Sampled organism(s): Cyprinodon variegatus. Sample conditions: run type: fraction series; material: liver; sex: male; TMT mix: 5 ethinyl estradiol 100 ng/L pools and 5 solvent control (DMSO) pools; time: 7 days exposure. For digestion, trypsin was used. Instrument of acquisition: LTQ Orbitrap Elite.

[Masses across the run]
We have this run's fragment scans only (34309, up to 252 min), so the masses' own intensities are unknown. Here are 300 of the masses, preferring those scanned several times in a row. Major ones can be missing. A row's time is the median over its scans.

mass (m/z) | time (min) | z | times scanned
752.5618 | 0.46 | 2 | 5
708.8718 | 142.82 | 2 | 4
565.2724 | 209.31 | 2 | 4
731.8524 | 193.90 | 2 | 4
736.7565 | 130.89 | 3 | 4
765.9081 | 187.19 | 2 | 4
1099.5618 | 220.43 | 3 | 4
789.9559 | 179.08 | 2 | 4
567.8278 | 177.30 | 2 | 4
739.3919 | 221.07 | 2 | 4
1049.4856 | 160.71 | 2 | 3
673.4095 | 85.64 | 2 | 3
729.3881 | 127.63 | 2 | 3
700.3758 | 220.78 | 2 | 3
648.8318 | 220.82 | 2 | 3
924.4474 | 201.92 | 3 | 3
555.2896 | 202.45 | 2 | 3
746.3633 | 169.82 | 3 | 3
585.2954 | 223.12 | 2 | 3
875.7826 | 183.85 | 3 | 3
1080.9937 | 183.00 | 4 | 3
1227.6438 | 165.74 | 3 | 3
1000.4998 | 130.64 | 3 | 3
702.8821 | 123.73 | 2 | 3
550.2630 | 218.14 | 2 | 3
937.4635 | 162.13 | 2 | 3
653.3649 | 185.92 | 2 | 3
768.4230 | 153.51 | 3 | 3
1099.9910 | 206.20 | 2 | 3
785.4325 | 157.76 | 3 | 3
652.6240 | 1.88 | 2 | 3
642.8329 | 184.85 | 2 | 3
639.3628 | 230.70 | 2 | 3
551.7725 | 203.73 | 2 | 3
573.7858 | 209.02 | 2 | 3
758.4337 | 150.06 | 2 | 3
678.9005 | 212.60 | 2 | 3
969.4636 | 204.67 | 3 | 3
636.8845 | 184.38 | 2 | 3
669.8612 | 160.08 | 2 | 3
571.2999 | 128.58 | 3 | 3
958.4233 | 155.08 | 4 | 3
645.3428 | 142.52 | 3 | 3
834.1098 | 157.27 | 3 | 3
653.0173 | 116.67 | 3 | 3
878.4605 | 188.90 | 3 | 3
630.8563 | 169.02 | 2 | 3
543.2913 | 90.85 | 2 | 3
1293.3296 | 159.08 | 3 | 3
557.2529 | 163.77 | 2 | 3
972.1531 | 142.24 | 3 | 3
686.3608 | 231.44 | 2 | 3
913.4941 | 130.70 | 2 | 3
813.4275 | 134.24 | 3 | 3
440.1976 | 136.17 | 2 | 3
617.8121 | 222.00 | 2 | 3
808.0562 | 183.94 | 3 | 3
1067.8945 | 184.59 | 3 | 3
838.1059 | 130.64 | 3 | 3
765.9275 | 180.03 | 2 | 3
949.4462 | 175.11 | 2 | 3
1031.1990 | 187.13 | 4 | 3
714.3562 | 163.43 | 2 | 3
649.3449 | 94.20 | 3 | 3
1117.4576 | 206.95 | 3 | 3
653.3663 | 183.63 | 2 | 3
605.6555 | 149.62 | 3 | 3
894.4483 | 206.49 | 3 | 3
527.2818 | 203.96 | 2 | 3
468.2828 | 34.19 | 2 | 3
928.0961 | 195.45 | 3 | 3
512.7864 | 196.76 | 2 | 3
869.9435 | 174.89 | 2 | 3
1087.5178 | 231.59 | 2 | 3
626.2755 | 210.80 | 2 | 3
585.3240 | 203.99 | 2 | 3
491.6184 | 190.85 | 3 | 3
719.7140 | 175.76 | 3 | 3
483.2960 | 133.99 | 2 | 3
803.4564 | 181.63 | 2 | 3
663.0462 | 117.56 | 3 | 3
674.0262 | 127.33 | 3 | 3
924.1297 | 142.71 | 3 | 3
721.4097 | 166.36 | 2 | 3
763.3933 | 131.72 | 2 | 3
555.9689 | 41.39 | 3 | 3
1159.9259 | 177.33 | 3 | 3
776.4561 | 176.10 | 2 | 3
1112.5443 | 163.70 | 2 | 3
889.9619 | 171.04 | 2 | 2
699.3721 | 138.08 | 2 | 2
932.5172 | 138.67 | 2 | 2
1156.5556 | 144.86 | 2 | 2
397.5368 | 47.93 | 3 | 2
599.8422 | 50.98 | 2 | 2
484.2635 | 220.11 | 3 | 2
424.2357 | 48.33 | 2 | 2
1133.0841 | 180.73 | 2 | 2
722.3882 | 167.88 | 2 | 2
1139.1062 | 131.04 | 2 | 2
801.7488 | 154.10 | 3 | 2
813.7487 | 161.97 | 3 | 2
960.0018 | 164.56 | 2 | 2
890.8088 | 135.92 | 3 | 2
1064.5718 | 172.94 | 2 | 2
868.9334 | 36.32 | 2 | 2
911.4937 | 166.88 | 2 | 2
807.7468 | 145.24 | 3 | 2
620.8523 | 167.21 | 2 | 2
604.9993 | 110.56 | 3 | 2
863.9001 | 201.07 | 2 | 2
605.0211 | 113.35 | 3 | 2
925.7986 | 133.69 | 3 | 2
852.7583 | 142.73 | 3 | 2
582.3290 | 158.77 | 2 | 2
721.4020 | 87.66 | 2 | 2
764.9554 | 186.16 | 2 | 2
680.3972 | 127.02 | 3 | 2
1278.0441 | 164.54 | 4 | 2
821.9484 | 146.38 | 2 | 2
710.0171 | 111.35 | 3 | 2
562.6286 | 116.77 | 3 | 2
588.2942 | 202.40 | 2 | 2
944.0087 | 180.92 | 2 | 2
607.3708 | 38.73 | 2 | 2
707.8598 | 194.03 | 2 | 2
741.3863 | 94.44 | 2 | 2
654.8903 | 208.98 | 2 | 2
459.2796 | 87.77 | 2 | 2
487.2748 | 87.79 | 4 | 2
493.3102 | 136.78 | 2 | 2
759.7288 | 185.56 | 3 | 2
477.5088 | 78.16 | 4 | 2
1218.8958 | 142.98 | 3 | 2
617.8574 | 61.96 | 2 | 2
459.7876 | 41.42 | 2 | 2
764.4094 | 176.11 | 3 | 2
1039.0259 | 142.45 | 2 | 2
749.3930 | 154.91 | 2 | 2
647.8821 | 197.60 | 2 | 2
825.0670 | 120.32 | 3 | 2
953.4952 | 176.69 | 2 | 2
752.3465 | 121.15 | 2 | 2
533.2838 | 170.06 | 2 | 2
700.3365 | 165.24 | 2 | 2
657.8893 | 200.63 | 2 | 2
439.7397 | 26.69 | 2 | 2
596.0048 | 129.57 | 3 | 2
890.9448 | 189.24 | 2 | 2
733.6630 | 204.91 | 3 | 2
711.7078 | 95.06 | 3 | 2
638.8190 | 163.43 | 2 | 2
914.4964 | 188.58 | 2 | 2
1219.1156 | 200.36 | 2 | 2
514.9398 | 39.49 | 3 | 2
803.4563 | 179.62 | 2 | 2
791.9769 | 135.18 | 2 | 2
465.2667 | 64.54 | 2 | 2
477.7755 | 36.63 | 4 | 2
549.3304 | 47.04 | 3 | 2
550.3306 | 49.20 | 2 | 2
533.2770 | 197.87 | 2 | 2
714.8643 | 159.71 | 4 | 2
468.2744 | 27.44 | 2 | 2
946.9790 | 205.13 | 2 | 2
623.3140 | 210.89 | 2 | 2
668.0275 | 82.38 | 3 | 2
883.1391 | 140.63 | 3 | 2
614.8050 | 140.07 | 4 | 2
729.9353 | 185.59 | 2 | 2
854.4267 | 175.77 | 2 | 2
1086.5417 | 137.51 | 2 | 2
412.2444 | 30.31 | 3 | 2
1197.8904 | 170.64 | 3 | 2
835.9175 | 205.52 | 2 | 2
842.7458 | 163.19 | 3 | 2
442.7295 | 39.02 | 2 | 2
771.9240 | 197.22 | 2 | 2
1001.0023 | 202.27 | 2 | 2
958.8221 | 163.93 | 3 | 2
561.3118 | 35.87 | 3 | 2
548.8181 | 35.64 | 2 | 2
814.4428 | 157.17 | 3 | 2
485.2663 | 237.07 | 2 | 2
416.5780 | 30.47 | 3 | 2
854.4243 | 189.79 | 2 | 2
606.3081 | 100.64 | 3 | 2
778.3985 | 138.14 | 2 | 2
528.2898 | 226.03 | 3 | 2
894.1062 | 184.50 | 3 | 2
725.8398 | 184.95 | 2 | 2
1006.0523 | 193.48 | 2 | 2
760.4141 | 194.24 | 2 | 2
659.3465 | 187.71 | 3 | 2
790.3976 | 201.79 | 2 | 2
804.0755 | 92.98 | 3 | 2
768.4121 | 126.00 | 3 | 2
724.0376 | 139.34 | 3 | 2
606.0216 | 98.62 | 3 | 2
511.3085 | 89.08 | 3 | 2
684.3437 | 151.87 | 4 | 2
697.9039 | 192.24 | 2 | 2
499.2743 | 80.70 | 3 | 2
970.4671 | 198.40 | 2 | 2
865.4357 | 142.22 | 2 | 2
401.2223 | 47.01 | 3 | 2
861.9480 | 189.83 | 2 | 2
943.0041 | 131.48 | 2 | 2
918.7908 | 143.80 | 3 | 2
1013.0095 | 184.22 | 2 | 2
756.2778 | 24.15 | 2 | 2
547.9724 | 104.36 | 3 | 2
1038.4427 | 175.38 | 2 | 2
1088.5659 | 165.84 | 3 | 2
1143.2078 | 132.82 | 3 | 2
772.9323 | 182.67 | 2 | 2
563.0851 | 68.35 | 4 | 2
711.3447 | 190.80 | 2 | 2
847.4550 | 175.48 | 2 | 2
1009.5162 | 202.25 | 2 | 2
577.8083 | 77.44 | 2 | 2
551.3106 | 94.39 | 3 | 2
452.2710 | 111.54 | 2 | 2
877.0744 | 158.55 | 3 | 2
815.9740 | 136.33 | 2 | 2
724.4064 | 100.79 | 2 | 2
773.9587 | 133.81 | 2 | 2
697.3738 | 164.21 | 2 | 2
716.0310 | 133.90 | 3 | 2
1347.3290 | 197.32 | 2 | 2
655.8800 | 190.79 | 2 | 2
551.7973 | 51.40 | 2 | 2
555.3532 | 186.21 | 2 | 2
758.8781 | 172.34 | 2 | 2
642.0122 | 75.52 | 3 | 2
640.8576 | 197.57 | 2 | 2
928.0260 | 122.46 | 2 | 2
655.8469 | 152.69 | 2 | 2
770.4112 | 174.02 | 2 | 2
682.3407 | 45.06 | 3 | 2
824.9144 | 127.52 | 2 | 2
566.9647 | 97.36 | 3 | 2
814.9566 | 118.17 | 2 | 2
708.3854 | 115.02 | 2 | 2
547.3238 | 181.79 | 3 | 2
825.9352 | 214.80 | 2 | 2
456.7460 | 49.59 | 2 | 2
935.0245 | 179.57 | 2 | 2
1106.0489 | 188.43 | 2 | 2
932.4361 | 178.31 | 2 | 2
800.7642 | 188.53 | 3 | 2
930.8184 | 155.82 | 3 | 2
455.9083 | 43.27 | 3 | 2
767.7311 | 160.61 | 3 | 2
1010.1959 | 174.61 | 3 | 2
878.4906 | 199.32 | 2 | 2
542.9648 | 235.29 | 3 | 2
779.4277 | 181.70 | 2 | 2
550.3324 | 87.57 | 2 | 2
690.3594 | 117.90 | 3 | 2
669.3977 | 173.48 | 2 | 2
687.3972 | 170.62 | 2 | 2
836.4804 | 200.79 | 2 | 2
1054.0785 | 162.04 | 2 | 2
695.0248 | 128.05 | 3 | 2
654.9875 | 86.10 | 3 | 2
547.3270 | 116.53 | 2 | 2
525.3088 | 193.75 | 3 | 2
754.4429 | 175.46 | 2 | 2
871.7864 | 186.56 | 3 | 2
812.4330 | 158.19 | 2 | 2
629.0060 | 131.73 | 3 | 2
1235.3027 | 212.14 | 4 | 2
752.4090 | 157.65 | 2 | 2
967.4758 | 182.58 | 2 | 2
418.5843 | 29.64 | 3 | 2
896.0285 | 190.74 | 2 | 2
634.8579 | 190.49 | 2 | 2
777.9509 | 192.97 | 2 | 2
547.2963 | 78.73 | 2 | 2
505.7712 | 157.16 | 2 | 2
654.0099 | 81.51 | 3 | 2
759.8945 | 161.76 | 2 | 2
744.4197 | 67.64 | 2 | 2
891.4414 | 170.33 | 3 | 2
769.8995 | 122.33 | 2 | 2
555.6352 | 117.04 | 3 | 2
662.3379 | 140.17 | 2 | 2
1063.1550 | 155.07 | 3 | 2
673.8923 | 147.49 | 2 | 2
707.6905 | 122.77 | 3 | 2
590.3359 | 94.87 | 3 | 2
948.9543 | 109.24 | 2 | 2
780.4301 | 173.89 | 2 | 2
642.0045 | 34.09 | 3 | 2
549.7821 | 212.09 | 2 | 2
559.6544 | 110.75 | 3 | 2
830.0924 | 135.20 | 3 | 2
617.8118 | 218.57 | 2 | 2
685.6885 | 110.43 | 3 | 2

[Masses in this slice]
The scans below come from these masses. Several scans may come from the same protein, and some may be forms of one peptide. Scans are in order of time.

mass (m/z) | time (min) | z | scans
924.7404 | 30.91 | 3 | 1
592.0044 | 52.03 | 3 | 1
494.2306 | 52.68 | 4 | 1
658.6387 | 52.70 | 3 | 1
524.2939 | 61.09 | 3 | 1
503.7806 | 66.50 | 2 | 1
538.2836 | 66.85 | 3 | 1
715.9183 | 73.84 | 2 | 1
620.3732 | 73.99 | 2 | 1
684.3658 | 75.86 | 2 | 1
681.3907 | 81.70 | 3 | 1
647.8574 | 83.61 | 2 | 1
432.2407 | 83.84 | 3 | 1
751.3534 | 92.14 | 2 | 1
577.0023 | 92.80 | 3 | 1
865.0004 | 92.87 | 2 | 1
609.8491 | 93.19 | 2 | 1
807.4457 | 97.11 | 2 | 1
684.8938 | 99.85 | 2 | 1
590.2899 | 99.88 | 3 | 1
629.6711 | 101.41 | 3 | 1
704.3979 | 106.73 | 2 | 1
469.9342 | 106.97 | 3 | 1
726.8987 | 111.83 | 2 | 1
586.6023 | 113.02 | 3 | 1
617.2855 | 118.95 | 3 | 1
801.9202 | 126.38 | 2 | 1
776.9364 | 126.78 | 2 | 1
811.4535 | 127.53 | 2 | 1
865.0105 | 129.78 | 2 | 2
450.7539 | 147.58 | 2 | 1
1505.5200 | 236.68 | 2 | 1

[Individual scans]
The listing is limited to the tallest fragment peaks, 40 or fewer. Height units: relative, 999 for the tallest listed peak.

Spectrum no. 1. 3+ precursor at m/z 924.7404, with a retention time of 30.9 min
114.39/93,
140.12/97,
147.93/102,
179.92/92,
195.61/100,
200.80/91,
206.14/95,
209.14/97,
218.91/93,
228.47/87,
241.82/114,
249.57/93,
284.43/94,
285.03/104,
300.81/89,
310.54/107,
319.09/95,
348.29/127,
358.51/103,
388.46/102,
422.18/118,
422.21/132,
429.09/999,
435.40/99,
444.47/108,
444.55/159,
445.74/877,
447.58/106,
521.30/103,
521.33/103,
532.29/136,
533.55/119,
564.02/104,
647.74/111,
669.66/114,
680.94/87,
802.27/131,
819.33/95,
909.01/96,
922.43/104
Fragment annotation: none made
Assignment: no confident match

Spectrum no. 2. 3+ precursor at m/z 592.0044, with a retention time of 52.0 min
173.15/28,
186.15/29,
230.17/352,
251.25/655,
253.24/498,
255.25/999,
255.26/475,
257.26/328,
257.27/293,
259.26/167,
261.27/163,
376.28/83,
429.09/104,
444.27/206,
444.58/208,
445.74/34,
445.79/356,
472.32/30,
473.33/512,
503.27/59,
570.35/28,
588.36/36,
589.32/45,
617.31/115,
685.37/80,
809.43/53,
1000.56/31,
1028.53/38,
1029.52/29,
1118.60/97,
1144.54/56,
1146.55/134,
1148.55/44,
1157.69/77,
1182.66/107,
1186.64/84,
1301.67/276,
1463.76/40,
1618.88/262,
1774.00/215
Fragment annotation:
- 376.28: y1
- 473.33: y2
- 588.36: y3
- 1157.69: y6
- 503.27: b3
- 617.31: b4
- 1186.64: b7
- 1301.67: b8
- 570.35: y3-H2O
- 685.37: y4-H2O
- 589.32: a4
- 1774.00: precursor
- 230.17: whole tag
Assignment: [TMT6plex]-GSENPK[TMT6plex]DDPK[TMT6plex]
Chance of being right: 99%

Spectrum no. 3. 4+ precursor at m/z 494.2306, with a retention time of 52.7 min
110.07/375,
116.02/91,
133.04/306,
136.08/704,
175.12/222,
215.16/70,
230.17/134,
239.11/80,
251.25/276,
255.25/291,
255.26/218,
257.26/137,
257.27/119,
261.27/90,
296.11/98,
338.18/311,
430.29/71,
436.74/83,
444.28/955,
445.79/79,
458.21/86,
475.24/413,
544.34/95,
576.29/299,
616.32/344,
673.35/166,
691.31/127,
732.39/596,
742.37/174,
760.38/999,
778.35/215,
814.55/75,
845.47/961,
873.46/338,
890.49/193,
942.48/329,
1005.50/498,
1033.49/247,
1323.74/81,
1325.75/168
Fragment annotation:
- 175.12: y1
- 338.18: y2
- 475.24: y3
- 576.29: y4
- 691.31: y5
- 778.35: y6
- 616.32: b3
- 673.35: b4
- 760.38: b5
- 873.46: b6
- 1033.49: b7
- 458.21: y3-NH3
- 742.37: b5-H2O
- 732.39: a5
- 845.47: a6
- 1005.50: a7
- 239.11: internal TH
- 110.07: H immonium
- 133.04: C(cam) immonium
- 136.08: Y immonium
- 230.17: whole tag
Assignment: [TMT6plex]-RDDGSIC[Carbamidomethyl]YSDTHYR
Chance of being right: 99%

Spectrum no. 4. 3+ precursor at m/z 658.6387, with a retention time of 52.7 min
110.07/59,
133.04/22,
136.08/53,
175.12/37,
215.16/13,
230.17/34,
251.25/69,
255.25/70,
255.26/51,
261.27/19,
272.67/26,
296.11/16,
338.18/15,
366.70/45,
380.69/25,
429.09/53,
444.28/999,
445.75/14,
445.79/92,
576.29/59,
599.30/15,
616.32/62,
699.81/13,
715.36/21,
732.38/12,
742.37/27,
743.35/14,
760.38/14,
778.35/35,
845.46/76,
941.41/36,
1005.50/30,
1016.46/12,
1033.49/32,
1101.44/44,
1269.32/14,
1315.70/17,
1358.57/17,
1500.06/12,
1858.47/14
The same neutral mass as scan 3, in a different charge state and at about the same time. Shared peaks include that scan's b3, b5, b7, y1, y2, y4 and y6.
Fragment annotation:
- 175.12: y1
- 338.18: y2
- 576.29: y4
- 778.35: y6
- 941.41: y7
- 1101.44: y8
- 1358.57: y11
- 616.32: b3
- 760.38: b5
- 380.69: b5²⁺
- 1033.49: b7
- 699.81: b10²⁺
- 599.30: b3-NH3
- 742.37: b5-H2O
- 743.35: b5-NH3
- 1016.46: b7-NH3
- 732.38: a5
- 1005.50: a7
- 110.07: H immonium
- 133.04: C(cam) immonium
- 136.08: Y immonium
- 230.17: whole tag
Assignment: [TMT6plex]-RDDGSIC[Carbamidomethyl]YSDTHYR
Chance of being right: 99%

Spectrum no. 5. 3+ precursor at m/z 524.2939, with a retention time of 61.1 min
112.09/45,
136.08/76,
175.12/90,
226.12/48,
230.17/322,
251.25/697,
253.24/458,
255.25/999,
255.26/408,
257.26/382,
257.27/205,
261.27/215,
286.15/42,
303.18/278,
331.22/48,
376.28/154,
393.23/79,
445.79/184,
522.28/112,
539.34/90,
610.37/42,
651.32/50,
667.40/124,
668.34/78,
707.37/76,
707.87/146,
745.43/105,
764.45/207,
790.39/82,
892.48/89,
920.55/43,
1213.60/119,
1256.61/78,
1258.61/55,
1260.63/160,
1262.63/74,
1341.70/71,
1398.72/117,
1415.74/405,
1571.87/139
Fragment annotation:
- 376.28: y1
- 539.34: y2
- 610.37: y3
- 667.40: y4
- 764.45: y5
- 920.55: y6
- 393.23: b1
- 522.28: b2
- 651.32: b3
- 790.39: b4-NH3
- 112.09: R-NH3 immonium
- 136.08: Y immonium
- 230.17: whole tag
Assignment: [TMT6plex]-YEERPGAYK[TMT6plex]
Chance of being right: 90%

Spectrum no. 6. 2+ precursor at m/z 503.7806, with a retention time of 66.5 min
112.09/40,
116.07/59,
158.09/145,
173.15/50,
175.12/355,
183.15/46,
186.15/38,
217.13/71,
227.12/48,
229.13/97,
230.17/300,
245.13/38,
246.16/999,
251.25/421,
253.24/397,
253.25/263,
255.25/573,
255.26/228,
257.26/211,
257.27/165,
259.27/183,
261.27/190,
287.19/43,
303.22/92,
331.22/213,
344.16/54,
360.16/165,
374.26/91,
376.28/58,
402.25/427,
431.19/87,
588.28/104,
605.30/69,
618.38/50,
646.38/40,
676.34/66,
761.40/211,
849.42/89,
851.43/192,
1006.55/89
Fragment annotation:
- 175.12: y1
- 246.16: y2
- 605.30: y5
- 676.34: y6
- 331.22: b1
- 402.25: b2
- 646.38: b4
- 761.40: b5
- 158.09: y1-NH3
- 229.13: y2-NH3
- 344.16: y3-NH3
- 588.28: y5-NH3
- 303.22: a1
- 374.26: a2
- 618.38: a4
- 1006.55: precursor
- 217.13: internal PF-CO
- 245.13: internal PF
- 360.16: internal PFD
- 431.19: internal APFD
- 112.09: R-NH3 immonium
- 230.17: whole tag
Assignment: [TMT6plex]-TAPFDAR
Chance of being right: 98%

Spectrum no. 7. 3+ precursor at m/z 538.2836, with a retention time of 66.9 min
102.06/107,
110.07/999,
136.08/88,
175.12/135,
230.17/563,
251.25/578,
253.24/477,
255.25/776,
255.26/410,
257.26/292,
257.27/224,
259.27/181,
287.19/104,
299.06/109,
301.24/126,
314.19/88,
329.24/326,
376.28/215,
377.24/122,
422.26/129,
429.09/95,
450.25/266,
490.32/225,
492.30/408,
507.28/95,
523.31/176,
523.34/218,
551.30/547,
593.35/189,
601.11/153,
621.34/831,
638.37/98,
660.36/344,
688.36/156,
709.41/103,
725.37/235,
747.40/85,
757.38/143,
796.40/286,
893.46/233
Fragment annotation:
- 376.28: y1
- 523.34: y2
- 638.37: y3
- 709.41: y4
- 287.19: b1
- 450.25: b2
- 551.30: b3
- 688.36: b4
- 621.34: y3-NH3
- 757.38: b5-H2O
- 422.26: a2
- 523.31: a3
- 660.36: a4
- 102.06: E immonium
- 110.07: H immonium
- 136.08: Y immonium
- 230.17: whole tag
Assignment: [TMT6plex]-GYTHSEADFK[TMT6plex]
Chance of being right: 99%

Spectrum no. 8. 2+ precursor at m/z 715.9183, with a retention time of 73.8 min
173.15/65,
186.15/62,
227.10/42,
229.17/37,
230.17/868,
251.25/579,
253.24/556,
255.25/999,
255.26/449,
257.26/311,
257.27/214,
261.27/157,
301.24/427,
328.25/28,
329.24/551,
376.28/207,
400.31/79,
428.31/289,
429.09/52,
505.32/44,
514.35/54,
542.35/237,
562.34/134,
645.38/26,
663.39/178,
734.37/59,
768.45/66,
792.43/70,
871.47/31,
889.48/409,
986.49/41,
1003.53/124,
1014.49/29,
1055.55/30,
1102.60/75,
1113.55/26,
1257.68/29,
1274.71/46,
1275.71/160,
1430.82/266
Fragment annotation:
- 376.28: y1
- 505.32: y2
- 562.34: y3
- 663.39: y4
- 792.43: y5
- 889.48: y6
- 1003.53: y7
- 1102.60: y8
- 329.24: b1
- 428.31: b2
- 542.35: b3
- 768.45: b5
- 1055.55: b8
- 645.38: y4-H2O
- 871.47: y6-H2O
- 986.49: y7-NH3
- 301.24: a1
- 400.31: a2
- 514.35: a3
- 1430.82: precursor
- 230.17: whole tag
Assignment: [TMT6plex]-VVNPETGEK[TMT6plex]
Chance of being right: 99%

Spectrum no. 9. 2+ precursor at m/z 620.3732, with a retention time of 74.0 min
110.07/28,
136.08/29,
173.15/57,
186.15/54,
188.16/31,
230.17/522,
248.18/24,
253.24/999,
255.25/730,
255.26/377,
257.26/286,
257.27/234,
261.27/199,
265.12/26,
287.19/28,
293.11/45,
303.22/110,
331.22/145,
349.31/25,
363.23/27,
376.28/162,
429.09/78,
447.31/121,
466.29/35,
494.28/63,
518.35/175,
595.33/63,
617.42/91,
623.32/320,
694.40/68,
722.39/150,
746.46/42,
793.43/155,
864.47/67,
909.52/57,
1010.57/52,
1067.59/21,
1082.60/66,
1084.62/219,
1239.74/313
Fragment annotation:
- 376.28: y1
- 447.31: y2
- 518.35: y3
- 617.42: y4
- 746.46: y5
- 909.52: y6
- 331.22: b1
- 494.28: b2
- 623.32: b3
- 722.39: b4
- 793.43: b5
- 864.47: b6
- 303.22: a1
- 466.29: a2
- 595.33: a3
- 694.40: a4
- 1239.74: precursor
- 136.08: Y immonium
- 230.17: whole tag
Assignment: [TMT6plex]-TYEVAAK[TMT6plex]
Chance of being right: 99%

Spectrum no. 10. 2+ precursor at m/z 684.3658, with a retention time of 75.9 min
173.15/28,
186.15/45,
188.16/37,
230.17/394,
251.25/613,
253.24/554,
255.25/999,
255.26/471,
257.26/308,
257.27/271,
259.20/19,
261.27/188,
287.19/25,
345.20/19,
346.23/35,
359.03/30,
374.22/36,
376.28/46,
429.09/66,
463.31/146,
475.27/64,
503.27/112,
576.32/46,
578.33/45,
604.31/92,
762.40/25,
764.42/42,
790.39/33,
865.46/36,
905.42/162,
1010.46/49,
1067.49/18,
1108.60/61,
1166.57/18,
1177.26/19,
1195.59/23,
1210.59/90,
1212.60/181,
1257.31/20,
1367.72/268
Fragment annotation:
- 376.28: y1
- 463.31: y2
- 578.33: y3
- 764.42: y4
- 865.46: y5
- 287.19: b1
- 374.22: b2
- 503.27: b3
- 604.31: b4
- 790.39: b5
- 905.42: b6
- 259.20: a1
- 346.23: a2
- 475.27: a3
- 576.32: a4
- 762.40: a5
- 1367.72: precursor
- 230.17: whole tag
Assignment: [TMT6plex]-GSETWDSK[TMT6plex]
Chance of being right: 99%

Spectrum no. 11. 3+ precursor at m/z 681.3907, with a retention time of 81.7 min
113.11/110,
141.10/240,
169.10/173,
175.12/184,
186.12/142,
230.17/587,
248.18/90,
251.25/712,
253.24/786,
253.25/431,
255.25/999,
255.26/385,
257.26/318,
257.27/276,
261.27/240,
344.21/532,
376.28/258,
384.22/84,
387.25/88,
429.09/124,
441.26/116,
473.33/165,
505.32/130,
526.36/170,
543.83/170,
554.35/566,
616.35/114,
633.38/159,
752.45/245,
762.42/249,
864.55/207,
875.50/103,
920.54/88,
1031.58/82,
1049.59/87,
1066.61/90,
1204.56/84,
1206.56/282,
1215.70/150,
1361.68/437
Fragment annotation: none made
Assignment: unknown

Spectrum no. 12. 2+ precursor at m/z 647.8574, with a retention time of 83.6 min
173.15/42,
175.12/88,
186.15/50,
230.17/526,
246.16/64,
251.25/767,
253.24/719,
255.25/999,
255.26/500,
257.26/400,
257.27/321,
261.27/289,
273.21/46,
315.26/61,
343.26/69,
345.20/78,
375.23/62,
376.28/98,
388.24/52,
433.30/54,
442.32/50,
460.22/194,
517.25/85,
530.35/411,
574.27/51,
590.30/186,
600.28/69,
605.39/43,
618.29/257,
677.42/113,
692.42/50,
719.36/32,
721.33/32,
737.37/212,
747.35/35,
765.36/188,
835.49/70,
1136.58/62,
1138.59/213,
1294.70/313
Fragment annotation:
- 376.28: y1
- 433.30: y2
- 530.35: y3
- 677.42: y4
- 835.49: y6
- 345.20: b1
- 460.22: b2
- 517.25: b3
- 618.29: b4
- 765.36: b5
- 600.28: b4-H2O
- 747.35: b5-H2O
- 590.30: a4
- 737.37: a5
- 1294.70: precursor
- 230.17: whole tag
Assignment: [TMT6plex]-DDGTFPGK[TMT6plex]
Chance of being right: 99%

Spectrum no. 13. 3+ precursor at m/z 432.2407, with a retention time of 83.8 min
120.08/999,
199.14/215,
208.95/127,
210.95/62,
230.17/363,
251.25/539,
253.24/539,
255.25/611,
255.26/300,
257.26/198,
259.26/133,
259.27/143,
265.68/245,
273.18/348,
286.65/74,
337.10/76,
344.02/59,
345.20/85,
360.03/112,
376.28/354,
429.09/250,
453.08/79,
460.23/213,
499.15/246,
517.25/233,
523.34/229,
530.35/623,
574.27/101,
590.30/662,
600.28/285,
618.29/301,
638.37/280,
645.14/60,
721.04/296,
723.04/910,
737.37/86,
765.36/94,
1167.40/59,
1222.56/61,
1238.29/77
Same neutral mass as scan 12, at another charge and at about the same time. The peaks in common include that scan's b1, b2, b3, b4, b5, y1 and y3.
Fragment annotation:
- 376.28: y1
- 530.35: y3
- 265.68: y3²⁺
- 345.20: b1
- 460.23: b2
- 517.25: b3
- 618.29: b4
- 765.36: b5
- 600.28: b4-H2O
- 590.30: a4
- 737.37: a5
- 120.08: F immonium
- 230.17: whole tag
Assignment: [TMT6plex]-DDGTFPGK[TMT6plex]
Chance of being right: 99%

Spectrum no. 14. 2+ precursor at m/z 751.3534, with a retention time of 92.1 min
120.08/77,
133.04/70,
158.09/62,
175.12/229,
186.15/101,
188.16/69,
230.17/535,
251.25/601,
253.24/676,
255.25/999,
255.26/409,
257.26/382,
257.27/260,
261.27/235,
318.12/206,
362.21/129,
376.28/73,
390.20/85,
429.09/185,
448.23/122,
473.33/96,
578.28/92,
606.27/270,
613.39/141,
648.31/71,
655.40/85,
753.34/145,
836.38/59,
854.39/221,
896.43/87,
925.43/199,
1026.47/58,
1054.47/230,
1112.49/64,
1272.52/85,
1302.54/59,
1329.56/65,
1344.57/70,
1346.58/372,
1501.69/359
Fragment annotation:
- 175.12: y1
- 448.23: y3
- 648.31: y5
- 896.43: y7
- 1112.49: y9
- 390.20: b1
- 606.27: b3
- 753.34: b4
- 854.39: b5
- 925.43: b6
- 1054.47: b7
- 158.09: y1-NH3
- 318.12: y2-NH3
- 836.38: b5-H2O
- 362.21: a1
- 578.28: a3
- 1026.47: a7
- 1501.69: precursor
- 120.08: F immonium
- 133.04: C(cam) immonium
- 230.17: whole tag
Assignment: [TMT6plex]-C[Carbamidomethyl]SEFTAEIC[Carbamidomethyl]R
Chance of being right: 99%

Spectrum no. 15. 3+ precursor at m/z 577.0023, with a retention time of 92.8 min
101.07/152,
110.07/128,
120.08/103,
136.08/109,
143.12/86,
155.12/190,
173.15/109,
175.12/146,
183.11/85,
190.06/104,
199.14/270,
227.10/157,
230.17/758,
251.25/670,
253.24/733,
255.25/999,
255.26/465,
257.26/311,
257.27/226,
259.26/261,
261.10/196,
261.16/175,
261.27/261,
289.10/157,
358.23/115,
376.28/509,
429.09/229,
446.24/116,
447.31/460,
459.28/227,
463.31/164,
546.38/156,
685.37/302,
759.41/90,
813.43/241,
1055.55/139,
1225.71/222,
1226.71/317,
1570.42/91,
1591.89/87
Fragment annotation:
- 376.28: y1
- 447.31: y2
- 546.38: y3
- 358.23: b1
- 459.28: b2
- 685.37: b4
- 813.43: b5
- 101.07: Q immonium
- 230.17: whole tag
Assignment: [TMT6plex]-QTPEQLEQVAK[TMT6plex]
Chance of being right: 99%

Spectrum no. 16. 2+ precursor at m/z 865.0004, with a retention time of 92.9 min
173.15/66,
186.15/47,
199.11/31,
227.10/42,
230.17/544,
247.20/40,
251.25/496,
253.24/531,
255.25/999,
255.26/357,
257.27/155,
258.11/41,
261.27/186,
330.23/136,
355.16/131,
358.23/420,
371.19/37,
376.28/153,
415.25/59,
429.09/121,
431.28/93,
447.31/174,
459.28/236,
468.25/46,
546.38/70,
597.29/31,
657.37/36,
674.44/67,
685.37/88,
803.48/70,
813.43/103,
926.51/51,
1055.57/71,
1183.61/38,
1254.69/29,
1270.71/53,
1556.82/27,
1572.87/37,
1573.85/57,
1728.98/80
The same neutral mass as scan 15, in a different charge state and at about the same time. Shared peaks include scan 15's b1, b2, b4, b5, y1, y2 and y3.
Fragment annotation:
- 376.28: y1
- 447.31: y2
- 546.38: y3
- 674.44: y4
- 803.48: y5
- 1270.71: y9
- 358.23: b1
- 459.28: b2
- 685.37: b4
- 813.43: b5
- 926.51: b6
- 1055.57: b7
- 1183.61: b8
- 330.23: a1
- 431.28: a2
- 657.37: a4
- 1728.98: precursor
- 355.16: internal PEQ
- 371.19: internal EQL
- 468.25: internal PEQL
- 597.29: internal PEQLE
- 230.17: whole tag
Assignment: [TMT6plex]-QTPEQLEQVAK[TMT6plex]
Chance of being right: 99%

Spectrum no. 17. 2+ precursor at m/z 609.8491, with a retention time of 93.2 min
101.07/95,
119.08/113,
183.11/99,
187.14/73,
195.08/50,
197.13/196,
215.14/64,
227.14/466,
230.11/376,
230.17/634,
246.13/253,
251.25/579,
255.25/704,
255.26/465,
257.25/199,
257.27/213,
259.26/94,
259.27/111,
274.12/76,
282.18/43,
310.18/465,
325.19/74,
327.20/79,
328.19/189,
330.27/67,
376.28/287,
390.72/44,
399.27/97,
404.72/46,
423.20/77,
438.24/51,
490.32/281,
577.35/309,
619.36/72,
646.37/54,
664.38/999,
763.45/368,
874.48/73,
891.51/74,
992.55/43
Fragment annotation:
- 376.28: y1
- 490.32: y2
- 577.35: y3
- 664.38: y4
- 763.45: y5
- 891.51: y6
- 992.55: y7
- 227.14: b2
- 328.19: b3
- 646.37: y4-H2O
- 874.48: y6-NH3
- 310.18: b3-H2O
- 438.24: b4-H2O
- 187.14: internal LT-CO
- 197.13: internal LT-H2O
- 215.14: internal LT
- 230.11: internal TQ
- 101.07: Q immonium
- 230.17: whole tag
Assignment: [Acetyl]-ALTQVSSNK[TMT6plex]
Chance of being right: 99%

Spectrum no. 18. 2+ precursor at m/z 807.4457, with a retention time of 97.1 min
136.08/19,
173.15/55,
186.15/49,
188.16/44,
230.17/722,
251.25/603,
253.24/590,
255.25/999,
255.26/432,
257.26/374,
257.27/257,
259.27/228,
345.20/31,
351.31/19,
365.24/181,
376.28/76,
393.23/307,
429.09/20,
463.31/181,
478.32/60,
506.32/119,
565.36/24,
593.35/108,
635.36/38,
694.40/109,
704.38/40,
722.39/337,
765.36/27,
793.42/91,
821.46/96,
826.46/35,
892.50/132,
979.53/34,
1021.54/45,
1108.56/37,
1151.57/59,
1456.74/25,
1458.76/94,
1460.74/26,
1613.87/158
Fragment annotation:
- 376.28: y1
- 821.46: y6
- 892.50: y7
- 1021.54: y8
- 1108.56: y9
- 393.23: b1
- 506.32: b2
- 593.35: b3
- 722.39: b4
- 704.38: b4-H2O
- 365.24: a1
- 478.32: a2
- 565.36: a3
- 694.40: a4
- 1613.87: precursor
- 136.08: Y immonium
- 230.17: whole tag
Assignment: [TMT6plex]-YLSEAASGETK[TMT6plex]
Chance of being right: 75%

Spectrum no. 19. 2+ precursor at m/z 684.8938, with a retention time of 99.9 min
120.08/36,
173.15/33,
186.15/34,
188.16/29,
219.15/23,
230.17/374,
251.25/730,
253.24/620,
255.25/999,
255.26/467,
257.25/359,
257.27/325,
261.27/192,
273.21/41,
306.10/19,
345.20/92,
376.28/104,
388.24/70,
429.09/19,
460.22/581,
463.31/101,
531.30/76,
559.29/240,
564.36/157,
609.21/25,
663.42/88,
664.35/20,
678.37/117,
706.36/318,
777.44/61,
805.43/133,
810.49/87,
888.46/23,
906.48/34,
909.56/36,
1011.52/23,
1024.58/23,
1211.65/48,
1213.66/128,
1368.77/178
Fragment annotation:
- 376.28: y1
- 463.31: y2
- 564.36: y3
- 663.42: y4
- 810.49: y5
- 909.56: y6
- 1024.58: y7
- 345.20: b1
- 460.22: b2
- 559.29: b3
- 706.36: b4
- 805.43: b5
- 906.48: b6
- 888.46: b6-H2O
- 531.30: a3
- 678.37: a4
- 777.44: a5
- 1368.77: precursor
- 120.08: F immonium
- 230.17: whole tag
Assignment: [TMT6plex]-DDVFVTSK[TMT6plex]
Chance of being right: 99%

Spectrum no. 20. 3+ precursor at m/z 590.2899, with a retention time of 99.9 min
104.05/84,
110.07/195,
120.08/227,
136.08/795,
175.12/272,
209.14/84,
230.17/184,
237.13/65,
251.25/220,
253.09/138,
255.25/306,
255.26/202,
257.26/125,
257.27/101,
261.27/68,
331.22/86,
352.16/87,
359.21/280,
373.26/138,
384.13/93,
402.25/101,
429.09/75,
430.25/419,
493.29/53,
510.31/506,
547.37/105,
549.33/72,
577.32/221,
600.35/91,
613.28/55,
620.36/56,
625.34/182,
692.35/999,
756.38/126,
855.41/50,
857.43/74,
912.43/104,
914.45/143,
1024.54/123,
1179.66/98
Fragment annotation:
- 175.12: y1
- 373.26: y3
- 510.31: y4
- 625.34: y5
- 756.38: y6
- 857.43: y7
- 914.45: y8
- 359.21: b1
- 430.25: b2
- 577.32: b3
- 692.35: b4
- 855.41: b5
- 912.43: b6
- 493.29: y4-NH3
- 331.22: a1
- 402.25: a2
- 549.33: a3
- 209.14: internal HV-CO
- 237.13: internal HV
- 253.09: internal DH
- 352.16: internal DHV
- 384.13: internal MDH
- 104.05: M immonium
- 110.07: H immonium
- 120.08: F immonium
- 136.08: Y immonium
- 230.17: whole tag
Assignment: [TMT6plex]-EAFDYGTMDHVVR
Chance of being right: 99%

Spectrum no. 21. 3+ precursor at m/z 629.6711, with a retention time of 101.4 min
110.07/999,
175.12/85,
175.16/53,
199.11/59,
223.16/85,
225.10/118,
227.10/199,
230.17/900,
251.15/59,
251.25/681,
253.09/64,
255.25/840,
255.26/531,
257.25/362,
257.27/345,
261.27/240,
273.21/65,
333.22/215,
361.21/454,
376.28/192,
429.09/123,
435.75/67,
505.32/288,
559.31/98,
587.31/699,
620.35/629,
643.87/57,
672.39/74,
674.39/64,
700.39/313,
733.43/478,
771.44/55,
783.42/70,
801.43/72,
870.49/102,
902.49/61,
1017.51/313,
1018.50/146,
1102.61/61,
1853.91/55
Fragment annotation:
- 376.28: y1
- 505.32: y2
- 620.35: y3
- 733.43: y4
- 870.49: y5
- 435.75: y5²⁺
- 361.21: b1
- 587.31: b3
- 700.39: b4
- 801.43: b5
- 902.49: b6
- 1017.51: b7
- 783.42: b5-H2O
- 333.22: a1
- 559.31: a3
- 672.39: a4
- 199.11: internal PE-CO
- 223.16: internal HL-CO
- 225.10: internal DH-CO
- 227.10: internal PE
- 251.15: internal HL
- 253.09: internal DH
- 110.07: H immonium
- 230.17: whole tag
Assignment: [TMT6plex]-MPEITTDHLDEK[TMT6plex]
Chance of being right: 99%

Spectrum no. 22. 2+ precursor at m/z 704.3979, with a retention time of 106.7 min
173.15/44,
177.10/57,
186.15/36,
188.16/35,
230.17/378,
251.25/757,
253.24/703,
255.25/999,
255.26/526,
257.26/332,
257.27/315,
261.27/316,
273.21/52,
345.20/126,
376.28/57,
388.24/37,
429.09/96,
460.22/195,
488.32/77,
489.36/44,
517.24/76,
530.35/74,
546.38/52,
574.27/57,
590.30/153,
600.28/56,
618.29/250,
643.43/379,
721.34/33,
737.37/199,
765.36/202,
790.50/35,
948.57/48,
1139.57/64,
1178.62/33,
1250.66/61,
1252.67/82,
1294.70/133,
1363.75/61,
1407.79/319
Compared with scan 13, this peptide measures about 113.08 Da heavier. Recurring here: scan 13's b1, b2, b3, b4 and b5. Moved by the same mass: scan 13's y1 to 489.36 (y2 here), y3 to 643.43 (y4 here).
Fragment annotation:
- 489.36: y2
- 546.38: y3
- 643.43: y4
- 790.50: y5
- 948.57: y7
- 345.20: b1
- 460.22: b2
- 517.24: b3
- 618.29: b4
- 765.36: b5
- 600.28: b4-H2O
- 590.30: a4
- 737.37: a5
- 1407.79: precursor
- 230.17: whole tag
Assignment: [TMT6plex]-DDGTFPGK[TMT6plex]I
Chance of being right: 99%

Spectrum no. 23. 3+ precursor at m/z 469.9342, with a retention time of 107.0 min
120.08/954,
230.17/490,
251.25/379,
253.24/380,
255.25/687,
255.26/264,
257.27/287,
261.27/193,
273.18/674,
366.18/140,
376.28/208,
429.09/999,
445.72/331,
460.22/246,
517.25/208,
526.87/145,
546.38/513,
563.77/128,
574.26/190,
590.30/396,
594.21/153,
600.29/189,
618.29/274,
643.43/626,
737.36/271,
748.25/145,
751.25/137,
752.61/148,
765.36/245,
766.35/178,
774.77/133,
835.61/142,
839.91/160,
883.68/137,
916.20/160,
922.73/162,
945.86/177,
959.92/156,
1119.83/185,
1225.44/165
The same neutral mass as scan 22, at another charge and at about the same time. Recurring here: that scan's b2, b3, b4, b5, y3 and y4.
Fragment annotation:
- 546.38: y3
- 643.43: y4
- 460.22: b2
- 517.25: b3
- 618.29: b4
- 765.36: b5
- 600.29: b4-H2O
- 590.30: a4
- 737.36: a5
- 120.08: F immonium
- 230.17: whole tag
Assignment: [TMT6plex]-DDGTFPGK[TMT6plex]I
Chance of being right: 99%

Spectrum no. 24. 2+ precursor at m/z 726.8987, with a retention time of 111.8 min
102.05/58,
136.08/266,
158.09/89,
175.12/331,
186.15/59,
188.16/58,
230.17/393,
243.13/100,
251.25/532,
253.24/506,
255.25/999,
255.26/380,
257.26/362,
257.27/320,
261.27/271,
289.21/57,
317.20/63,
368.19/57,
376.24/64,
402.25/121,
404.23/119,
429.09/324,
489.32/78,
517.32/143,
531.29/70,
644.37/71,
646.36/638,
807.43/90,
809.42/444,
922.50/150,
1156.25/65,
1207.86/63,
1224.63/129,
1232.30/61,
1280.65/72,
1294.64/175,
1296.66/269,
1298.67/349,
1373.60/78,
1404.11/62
Fragment annotation:
- 175.12: y1
- 402.25: y3
- 531.29: y4
- 644.37: y5
- 807.43: y6
- 317.20: b1
- 404.23: b2
- 517.32: b3
- 646.36: b4
- 809.42: b5
- 922.50: b6
- 158.09: y1-NH3
- 289.21: a1
- 376.24: a2
- 489.32: a3
- 102.05: E immonium
- 136.08: Y immonium
- 230.17: whole tag
Assignment: [TMT6plex]-SSLEYLEQVR
Chance of being right: 99%

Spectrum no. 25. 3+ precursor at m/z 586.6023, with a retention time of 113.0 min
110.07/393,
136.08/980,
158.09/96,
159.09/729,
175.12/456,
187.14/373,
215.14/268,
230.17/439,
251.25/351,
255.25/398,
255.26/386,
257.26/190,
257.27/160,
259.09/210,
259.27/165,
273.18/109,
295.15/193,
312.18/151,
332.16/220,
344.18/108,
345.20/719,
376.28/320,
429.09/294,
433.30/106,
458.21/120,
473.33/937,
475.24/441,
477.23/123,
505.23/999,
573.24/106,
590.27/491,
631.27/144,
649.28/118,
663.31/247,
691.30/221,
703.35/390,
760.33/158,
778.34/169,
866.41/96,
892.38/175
Fragment annotation:
- 175.12: y1
- 312.18: y2
- 475.24: y3
- 590.27: y4
- 703.35: y5
- 866.41: y6
- 345.20: b1
- 505.23: b2
- 691.30: b3
- 778.34: b4
- 892.38: b5
- 158.09: y1-NH3
- 295.15: y2-NH3
- 458.21: y3-NH3
- 573.24: y4-NH3
- 760.33: b4-H2O
- 477.23: a2
- 663.31: a3
- 110.07: H immonium
- 136.08: Y immonium
- 159.09: W immonium
- 230.17: whole tag
Assignment: [TMT6plex]-N[Deamidated]C[Carbamidomethyl]WSNYLDYHR
Chance of being right: 99%

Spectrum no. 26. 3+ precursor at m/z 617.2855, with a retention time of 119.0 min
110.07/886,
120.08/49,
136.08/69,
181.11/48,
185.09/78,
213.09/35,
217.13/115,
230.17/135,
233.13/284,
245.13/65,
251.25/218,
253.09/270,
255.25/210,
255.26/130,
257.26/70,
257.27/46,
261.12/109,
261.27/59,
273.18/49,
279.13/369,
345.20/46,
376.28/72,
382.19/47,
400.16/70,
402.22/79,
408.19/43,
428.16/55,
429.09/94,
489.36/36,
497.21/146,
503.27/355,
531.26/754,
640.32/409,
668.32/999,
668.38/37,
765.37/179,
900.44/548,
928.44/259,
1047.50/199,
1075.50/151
Fragment annotation:
- 279.13: y2
- 345.20: b1
- 402.22: b2
- 531.26: b3
- 668.32: b4
- 765.37: b5
- 928.44: b6
- 1075.50: b7
- 261.12: y2-H2O
- 503.27: a3
- 640.32: a4
- 900.44: a6
- 185.09: internal DP-CO
- 213.09: internal DP
- 217.13: internal FP-CO
- 245.13: internal FP
- 253.09: internal HD
- 382.19: internal PFH
- 400.16: internal FHD
- 408.19: internal PYF
- 497.21: internal PFHD
- 110.07: H immonium
- 120.08: F immonium
- 136.08: Y immonium
- 230.17: whole tag
Assignment: [TMT6plex]-DGEHPYFPFHDPY
Chance of being right: 99%

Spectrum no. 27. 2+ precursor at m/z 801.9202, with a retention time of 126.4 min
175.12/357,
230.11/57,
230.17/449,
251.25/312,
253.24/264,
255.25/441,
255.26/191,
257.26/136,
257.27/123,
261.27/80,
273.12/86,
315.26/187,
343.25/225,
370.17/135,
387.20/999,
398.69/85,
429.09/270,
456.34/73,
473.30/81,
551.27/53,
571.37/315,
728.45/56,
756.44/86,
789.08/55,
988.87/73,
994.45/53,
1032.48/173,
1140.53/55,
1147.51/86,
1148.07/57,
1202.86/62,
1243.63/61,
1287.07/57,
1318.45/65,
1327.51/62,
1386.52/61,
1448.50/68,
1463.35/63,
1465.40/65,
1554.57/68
Fragment annotation:
- 175.12: y1
- 387.20: y3
- 1032.48: y9
- 343.25: b1
- 456.34: b2
- 571.37: b3
- 756.44: b5
- 273.12: y2-NH3
- 370.17: y3-NH3
- 315.26: a1
- 728.45: a5
- 230.17: whole tag
Assignment: [TMT6plex]-LIN[Deamidated]ANFPTDPDR
Chance of being right: 99%

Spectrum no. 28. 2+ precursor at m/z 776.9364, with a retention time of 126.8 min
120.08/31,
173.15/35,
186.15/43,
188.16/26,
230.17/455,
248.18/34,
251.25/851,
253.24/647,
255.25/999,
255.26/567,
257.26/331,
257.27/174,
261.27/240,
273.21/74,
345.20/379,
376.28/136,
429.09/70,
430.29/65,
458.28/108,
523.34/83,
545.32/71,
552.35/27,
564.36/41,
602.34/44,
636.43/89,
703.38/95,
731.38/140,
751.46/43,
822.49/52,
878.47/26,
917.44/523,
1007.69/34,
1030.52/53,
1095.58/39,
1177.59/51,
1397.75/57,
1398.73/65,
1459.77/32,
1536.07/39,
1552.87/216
Fragment annotation:
- 376.28: y1
- 523.34: y2
- 636.43: y3
- 751.46: y4
- 822.49: y5
- 1095.58: y8
- 345.20: b1
- 458.28: b2
- 545.32: b3
- 602.34: b4
- 731.38: b5
- 917.44: b7
- 1030.52: b8
- 1177.59: b9
- 430.29: a2
- 703.38: a5
- 1552.87: precursor
- 120.08: F immonium
- 230.17: whole tag
Assignment: [TMT6plex]-DLSGEADIFK[TMT6plex]
Chance of being right: 99%

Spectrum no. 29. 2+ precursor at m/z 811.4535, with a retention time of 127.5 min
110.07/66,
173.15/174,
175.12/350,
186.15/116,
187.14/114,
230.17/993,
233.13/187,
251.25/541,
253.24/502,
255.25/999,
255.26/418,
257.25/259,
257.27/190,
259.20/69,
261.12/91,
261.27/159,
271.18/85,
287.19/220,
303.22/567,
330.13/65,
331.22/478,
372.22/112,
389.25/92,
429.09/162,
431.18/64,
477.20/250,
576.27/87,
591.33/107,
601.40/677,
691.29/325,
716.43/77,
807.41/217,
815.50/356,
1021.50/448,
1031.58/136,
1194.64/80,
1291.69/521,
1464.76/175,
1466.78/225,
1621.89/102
Fragment annotation:
- 175.12: y1
- 389.25: y3
- 601.40: y5
- 716.43: y6
- 815.50: y7
- 1031.58: y9
- 1194.64: y10
- 1291.69: y11
- 331.22: b1
- 591.33: b3
- 807.41: b5
- 1021.50: b7
- 271.18: y2-NH3
- 372.22: y3-NH3
- 303.22: a1
- 1621.89: precursor
- 330.13: internal DVD
- 431.18: internal TDVD
- 477.20: internal PYTD
- 576.27: internal PYTDV
- 691.29: internal PYTDVD
- 230.17: whole tag
Assignment: [TMT6plex]-TPYTDVDLVTIR
Chance of being right: 99%

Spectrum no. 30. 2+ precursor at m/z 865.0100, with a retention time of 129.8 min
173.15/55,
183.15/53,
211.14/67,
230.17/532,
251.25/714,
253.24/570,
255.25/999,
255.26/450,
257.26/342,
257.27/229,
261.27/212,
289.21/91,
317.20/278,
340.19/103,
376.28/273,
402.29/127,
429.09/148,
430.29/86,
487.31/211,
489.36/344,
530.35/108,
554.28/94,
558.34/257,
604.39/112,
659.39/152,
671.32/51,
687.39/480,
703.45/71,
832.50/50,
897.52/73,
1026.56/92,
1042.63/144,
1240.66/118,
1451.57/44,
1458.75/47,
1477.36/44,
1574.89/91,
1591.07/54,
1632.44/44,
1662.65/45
Fragment annotation:
- 376.28: y1
- 489.36: y2
- 604.39: y3
- 703.45: y4
- 832.50: y5
- 1042.63: y7
- 317.20: b1
- 430.29: b2
- 487.31: b3
- 558.34: b4
- 687.39: b5
- 897.52: b7
- 1026.56: b8
- 1240.66: b10
- 289.21: a1
- 402.29: a2
- 530.35: a4
- 659.39: a5
- 340.19: internal EPL
- 554.28: internal PLEVD
- 230.17: whole tag
Assignment: [TMT6plex]-SLGAEPLEVDIK[TMT6plex]
Chance of being right: 99%

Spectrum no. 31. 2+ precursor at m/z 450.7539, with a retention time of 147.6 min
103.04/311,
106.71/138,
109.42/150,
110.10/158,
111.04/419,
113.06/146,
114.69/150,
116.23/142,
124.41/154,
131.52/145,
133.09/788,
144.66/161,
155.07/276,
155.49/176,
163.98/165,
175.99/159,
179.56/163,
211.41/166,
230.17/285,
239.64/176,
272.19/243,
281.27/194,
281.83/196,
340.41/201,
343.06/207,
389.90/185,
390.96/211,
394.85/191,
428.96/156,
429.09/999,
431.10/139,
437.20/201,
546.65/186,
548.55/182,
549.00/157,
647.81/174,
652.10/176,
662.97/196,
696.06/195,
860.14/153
Fragment annotation: none made
Assignment: unidentified

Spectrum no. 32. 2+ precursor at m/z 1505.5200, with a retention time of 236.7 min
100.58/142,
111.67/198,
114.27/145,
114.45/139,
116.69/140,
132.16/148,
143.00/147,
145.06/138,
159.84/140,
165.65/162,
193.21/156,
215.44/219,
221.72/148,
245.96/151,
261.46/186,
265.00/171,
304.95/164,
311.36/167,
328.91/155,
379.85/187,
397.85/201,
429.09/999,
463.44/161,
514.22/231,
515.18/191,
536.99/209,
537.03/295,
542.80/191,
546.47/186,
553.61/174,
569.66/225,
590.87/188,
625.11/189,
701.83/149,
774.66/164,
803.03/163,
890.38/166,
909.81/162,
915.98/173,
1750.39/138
Fragment annotation: none made
Assignment: not identified

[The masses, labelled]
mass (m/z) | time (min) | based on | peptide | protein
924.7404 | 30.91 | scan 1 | not assigned | -
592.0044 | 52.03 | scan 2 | [TMT6plex]-GSENPK[TMT6plex]DDPK[TMT6plex] | dipeptidyl-peptidase IV (A0A3Q2ED32)
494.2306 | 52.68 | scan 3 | [TMT6plex]-RDDGSIC[Carbamidomethyl]YSDTHYR | alcohol dehydrogenase (NADP(+)) (A0A3Q2FT72)
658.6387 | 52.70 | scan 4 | [TMT6plex]-RDDGSIC[Carbamidomethyl]YSDTHYR | alcohol dehydrogenase (NADP(+)) (A0A3Q2FT72)
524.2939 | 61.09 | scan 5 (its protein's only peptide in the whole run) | [TMT6plex]-YEERPGAYK[TMT6plex] | Methionine sulfoxide reductase B1 (A0A3Q2FEJ8) (rests on one peptide)
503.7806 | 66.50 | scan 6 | [TMT6plex]-TAPFDAR | Cytochrome c oxidase subunit (A0A3Q2DLF7)
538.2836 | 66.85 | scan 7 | [TMT6plex]-GYTHSEADFK[TMT6plex] | dipeptidyl-peptidase IV (A0A3Q2ED32)
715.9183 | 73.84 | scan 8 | [TMT6plex]-VVNPETGEK[TMT6plex] | Dipeptidyl peptidase 3 (A0A3Q2E713)
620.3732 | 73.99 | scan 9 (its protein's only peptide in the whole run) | [TMT6plex]-TYEVAAK[TMT6plex] | Si:ch211-117n7.7 (A0A3Q2DRQ7) (rests on one peptide)
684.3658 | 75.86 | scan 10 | [TMT6plex]-GSETWDSK[TMT6plex] | Dipeptidyl peptidase 3 (A0A3Q2E713)
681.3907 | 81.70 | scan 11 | not assigned | -
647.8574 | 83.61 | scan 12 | [TMT6plex]-DDGTFPGK[TMT6plex] | Cytochrome c oxidase subunit (A0A3Q2DLF7)
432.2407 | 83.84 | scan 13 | [TMT6plex]-DDGTFPGK[TMT6plex] | Cytochrome c oxidase subunit (A0A3Q2DLF7)
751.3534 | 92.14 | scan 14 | [TMT6plex]-C[Carbamidomethyl]SEFTAEIC[Carbamidomethyl]R | IDH3A
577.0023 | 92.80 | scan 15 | [TMT6plex]-QTPEQLEQVAK[TMT6plex] | Dipeptidyl peptidase 3 (A0A3Q2E713)
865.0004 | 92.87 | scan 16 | [TMT6plex]-QTPEQLEQVAK[TMT6plex] | Dipeptidyl peptidase 3 (A0A3Q2E713)
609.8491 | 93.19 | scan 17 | [Acetyl]-ALTQVSSNK[TMT6plex] | S-formylglutathione hydrolase (A0A3Q2CQT8)
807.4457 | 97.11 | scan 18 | [TMT6plex]-YLSEAASGETK[TMT6plex] (uncertain) | -
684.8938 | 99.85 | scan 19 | [TMT6plex]-DDVFVTSK[TMT6plex] | alcohol dehydrogenase (NADP(+)) (A0A3Q2FT72)
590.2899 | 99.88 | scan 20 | [TMT6plex]-EAFDYGTMDHVVR | NAD(P) transhydrogenase, mitochondrial (A0A3Q2D1J0)
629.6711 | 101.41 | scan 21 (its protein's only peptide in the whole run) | [TMT6plex]-MPEITTDHLDEK[TMT6plex] | isopentenyl-diphosphate Delta-isomerase (A0A3Q2DI79) (rests on one peptide)
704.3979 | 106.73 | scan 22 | [TMT6plex]-DDGTFPGK[TMT6plex]I | Cytochrome c oxidase subunit (A0A3Q2DLF7)
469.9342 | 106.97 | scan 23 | [TMT6plex]-DDGTFPGK[TMT6plex]I | Cytochrome c oxidase subunit (A0A3Q2DLF7)
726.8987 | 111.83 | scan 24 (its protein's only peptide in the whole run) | [TMT6plex]-SSLEYLEQVR | Nucleolar GTP-binding protein 1 (A0A3Q2DXQ7) (rests on one peptide)
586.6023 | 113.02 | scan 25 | [TMT6plex]-N[Deamidated]C[Carbamidomethyl]WSNYLDYHR | Cytochrome c oxidase subunit (A0A3Q2DLF7)
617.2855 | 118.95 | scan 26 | [TMT6plex]-DGEHPYFPFHDPY | alcohol dehydrogenase (NADP(+)) (A0A3Q2FT72)
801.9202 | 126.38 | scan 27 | [TMT6plex]-LIN[Deamidated]ANFPTDPDR | S-formylglutathione hydrolase (A0A3Q2CQT8)
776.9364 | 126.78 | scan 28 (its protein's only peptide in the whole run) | [TMT6plex]-DLSGEADIFK[TMT6plex] | Cofilin-2-like (A0A3Q2D7M3) (rests on one peptide)
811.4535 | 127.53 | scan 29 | [TMT6plex]-TPYTDVDLVTIR | IDH3A
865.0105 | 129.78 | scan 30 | [TMT6plex]-SLGAEPLEVDIK[TMT6plex] | NAD(P) transhydrogenase, mitochondrial (A0A3Q2D1J0)
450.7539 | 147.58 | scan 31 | not assigned | -
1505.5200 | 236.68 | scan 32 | not assigned | -

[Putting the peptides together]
- Scans 2 and 7: 2 peptides of dipeptidyl-peptidase IV (A0A3Q2ED32). These scans cover residues 253-262 and 494-503 of its 890 residues.
- Scans 3, 4, 19 and 26: 3 peptides of alcohol dehydrogenase (NADP(+)) (A0A3Q2FT72). These scans cover residues 72-79, 127-140 and 312-324 of its 324 residues.
- Scans 6, 12, 13, 22, 23 and 25: 4 peptides of Cytochrome c oxidase subunit (A0A3Q2DLF7). These scans cover residues 14-20, 29-39 and 78-86 of its 86 residues.
- Scans 8, 10, 15 and 16: 3 peptides of Dipeptidyl peptidase 3 (A0A3Q2E713). These scans cover residues 70-80, 475-483 and 490-497 of its 726 residues.
- Scans 14 and 29: 2 peptides of Isocitrate dehydrogenase [NAD] subunit, mitochondrial (IDH3A, A0A3Q2C8Y4). These scans cover residues 135-146 and 351-360 of its 366 residues.
- Scans 17 and 27: 2 peptides of S-formylglutathione hydrolase (A0A3Q2CQT8). These scans cover residues 54-62 and 183-194 of its 334 residues.
- Scans 20 and 30: 2 peptides of NAD(P) transhydrogenase, mitochondrial (A0A3Q2D1J0). These scans cover residues 269-280 and 413-425 of its 1087 residues.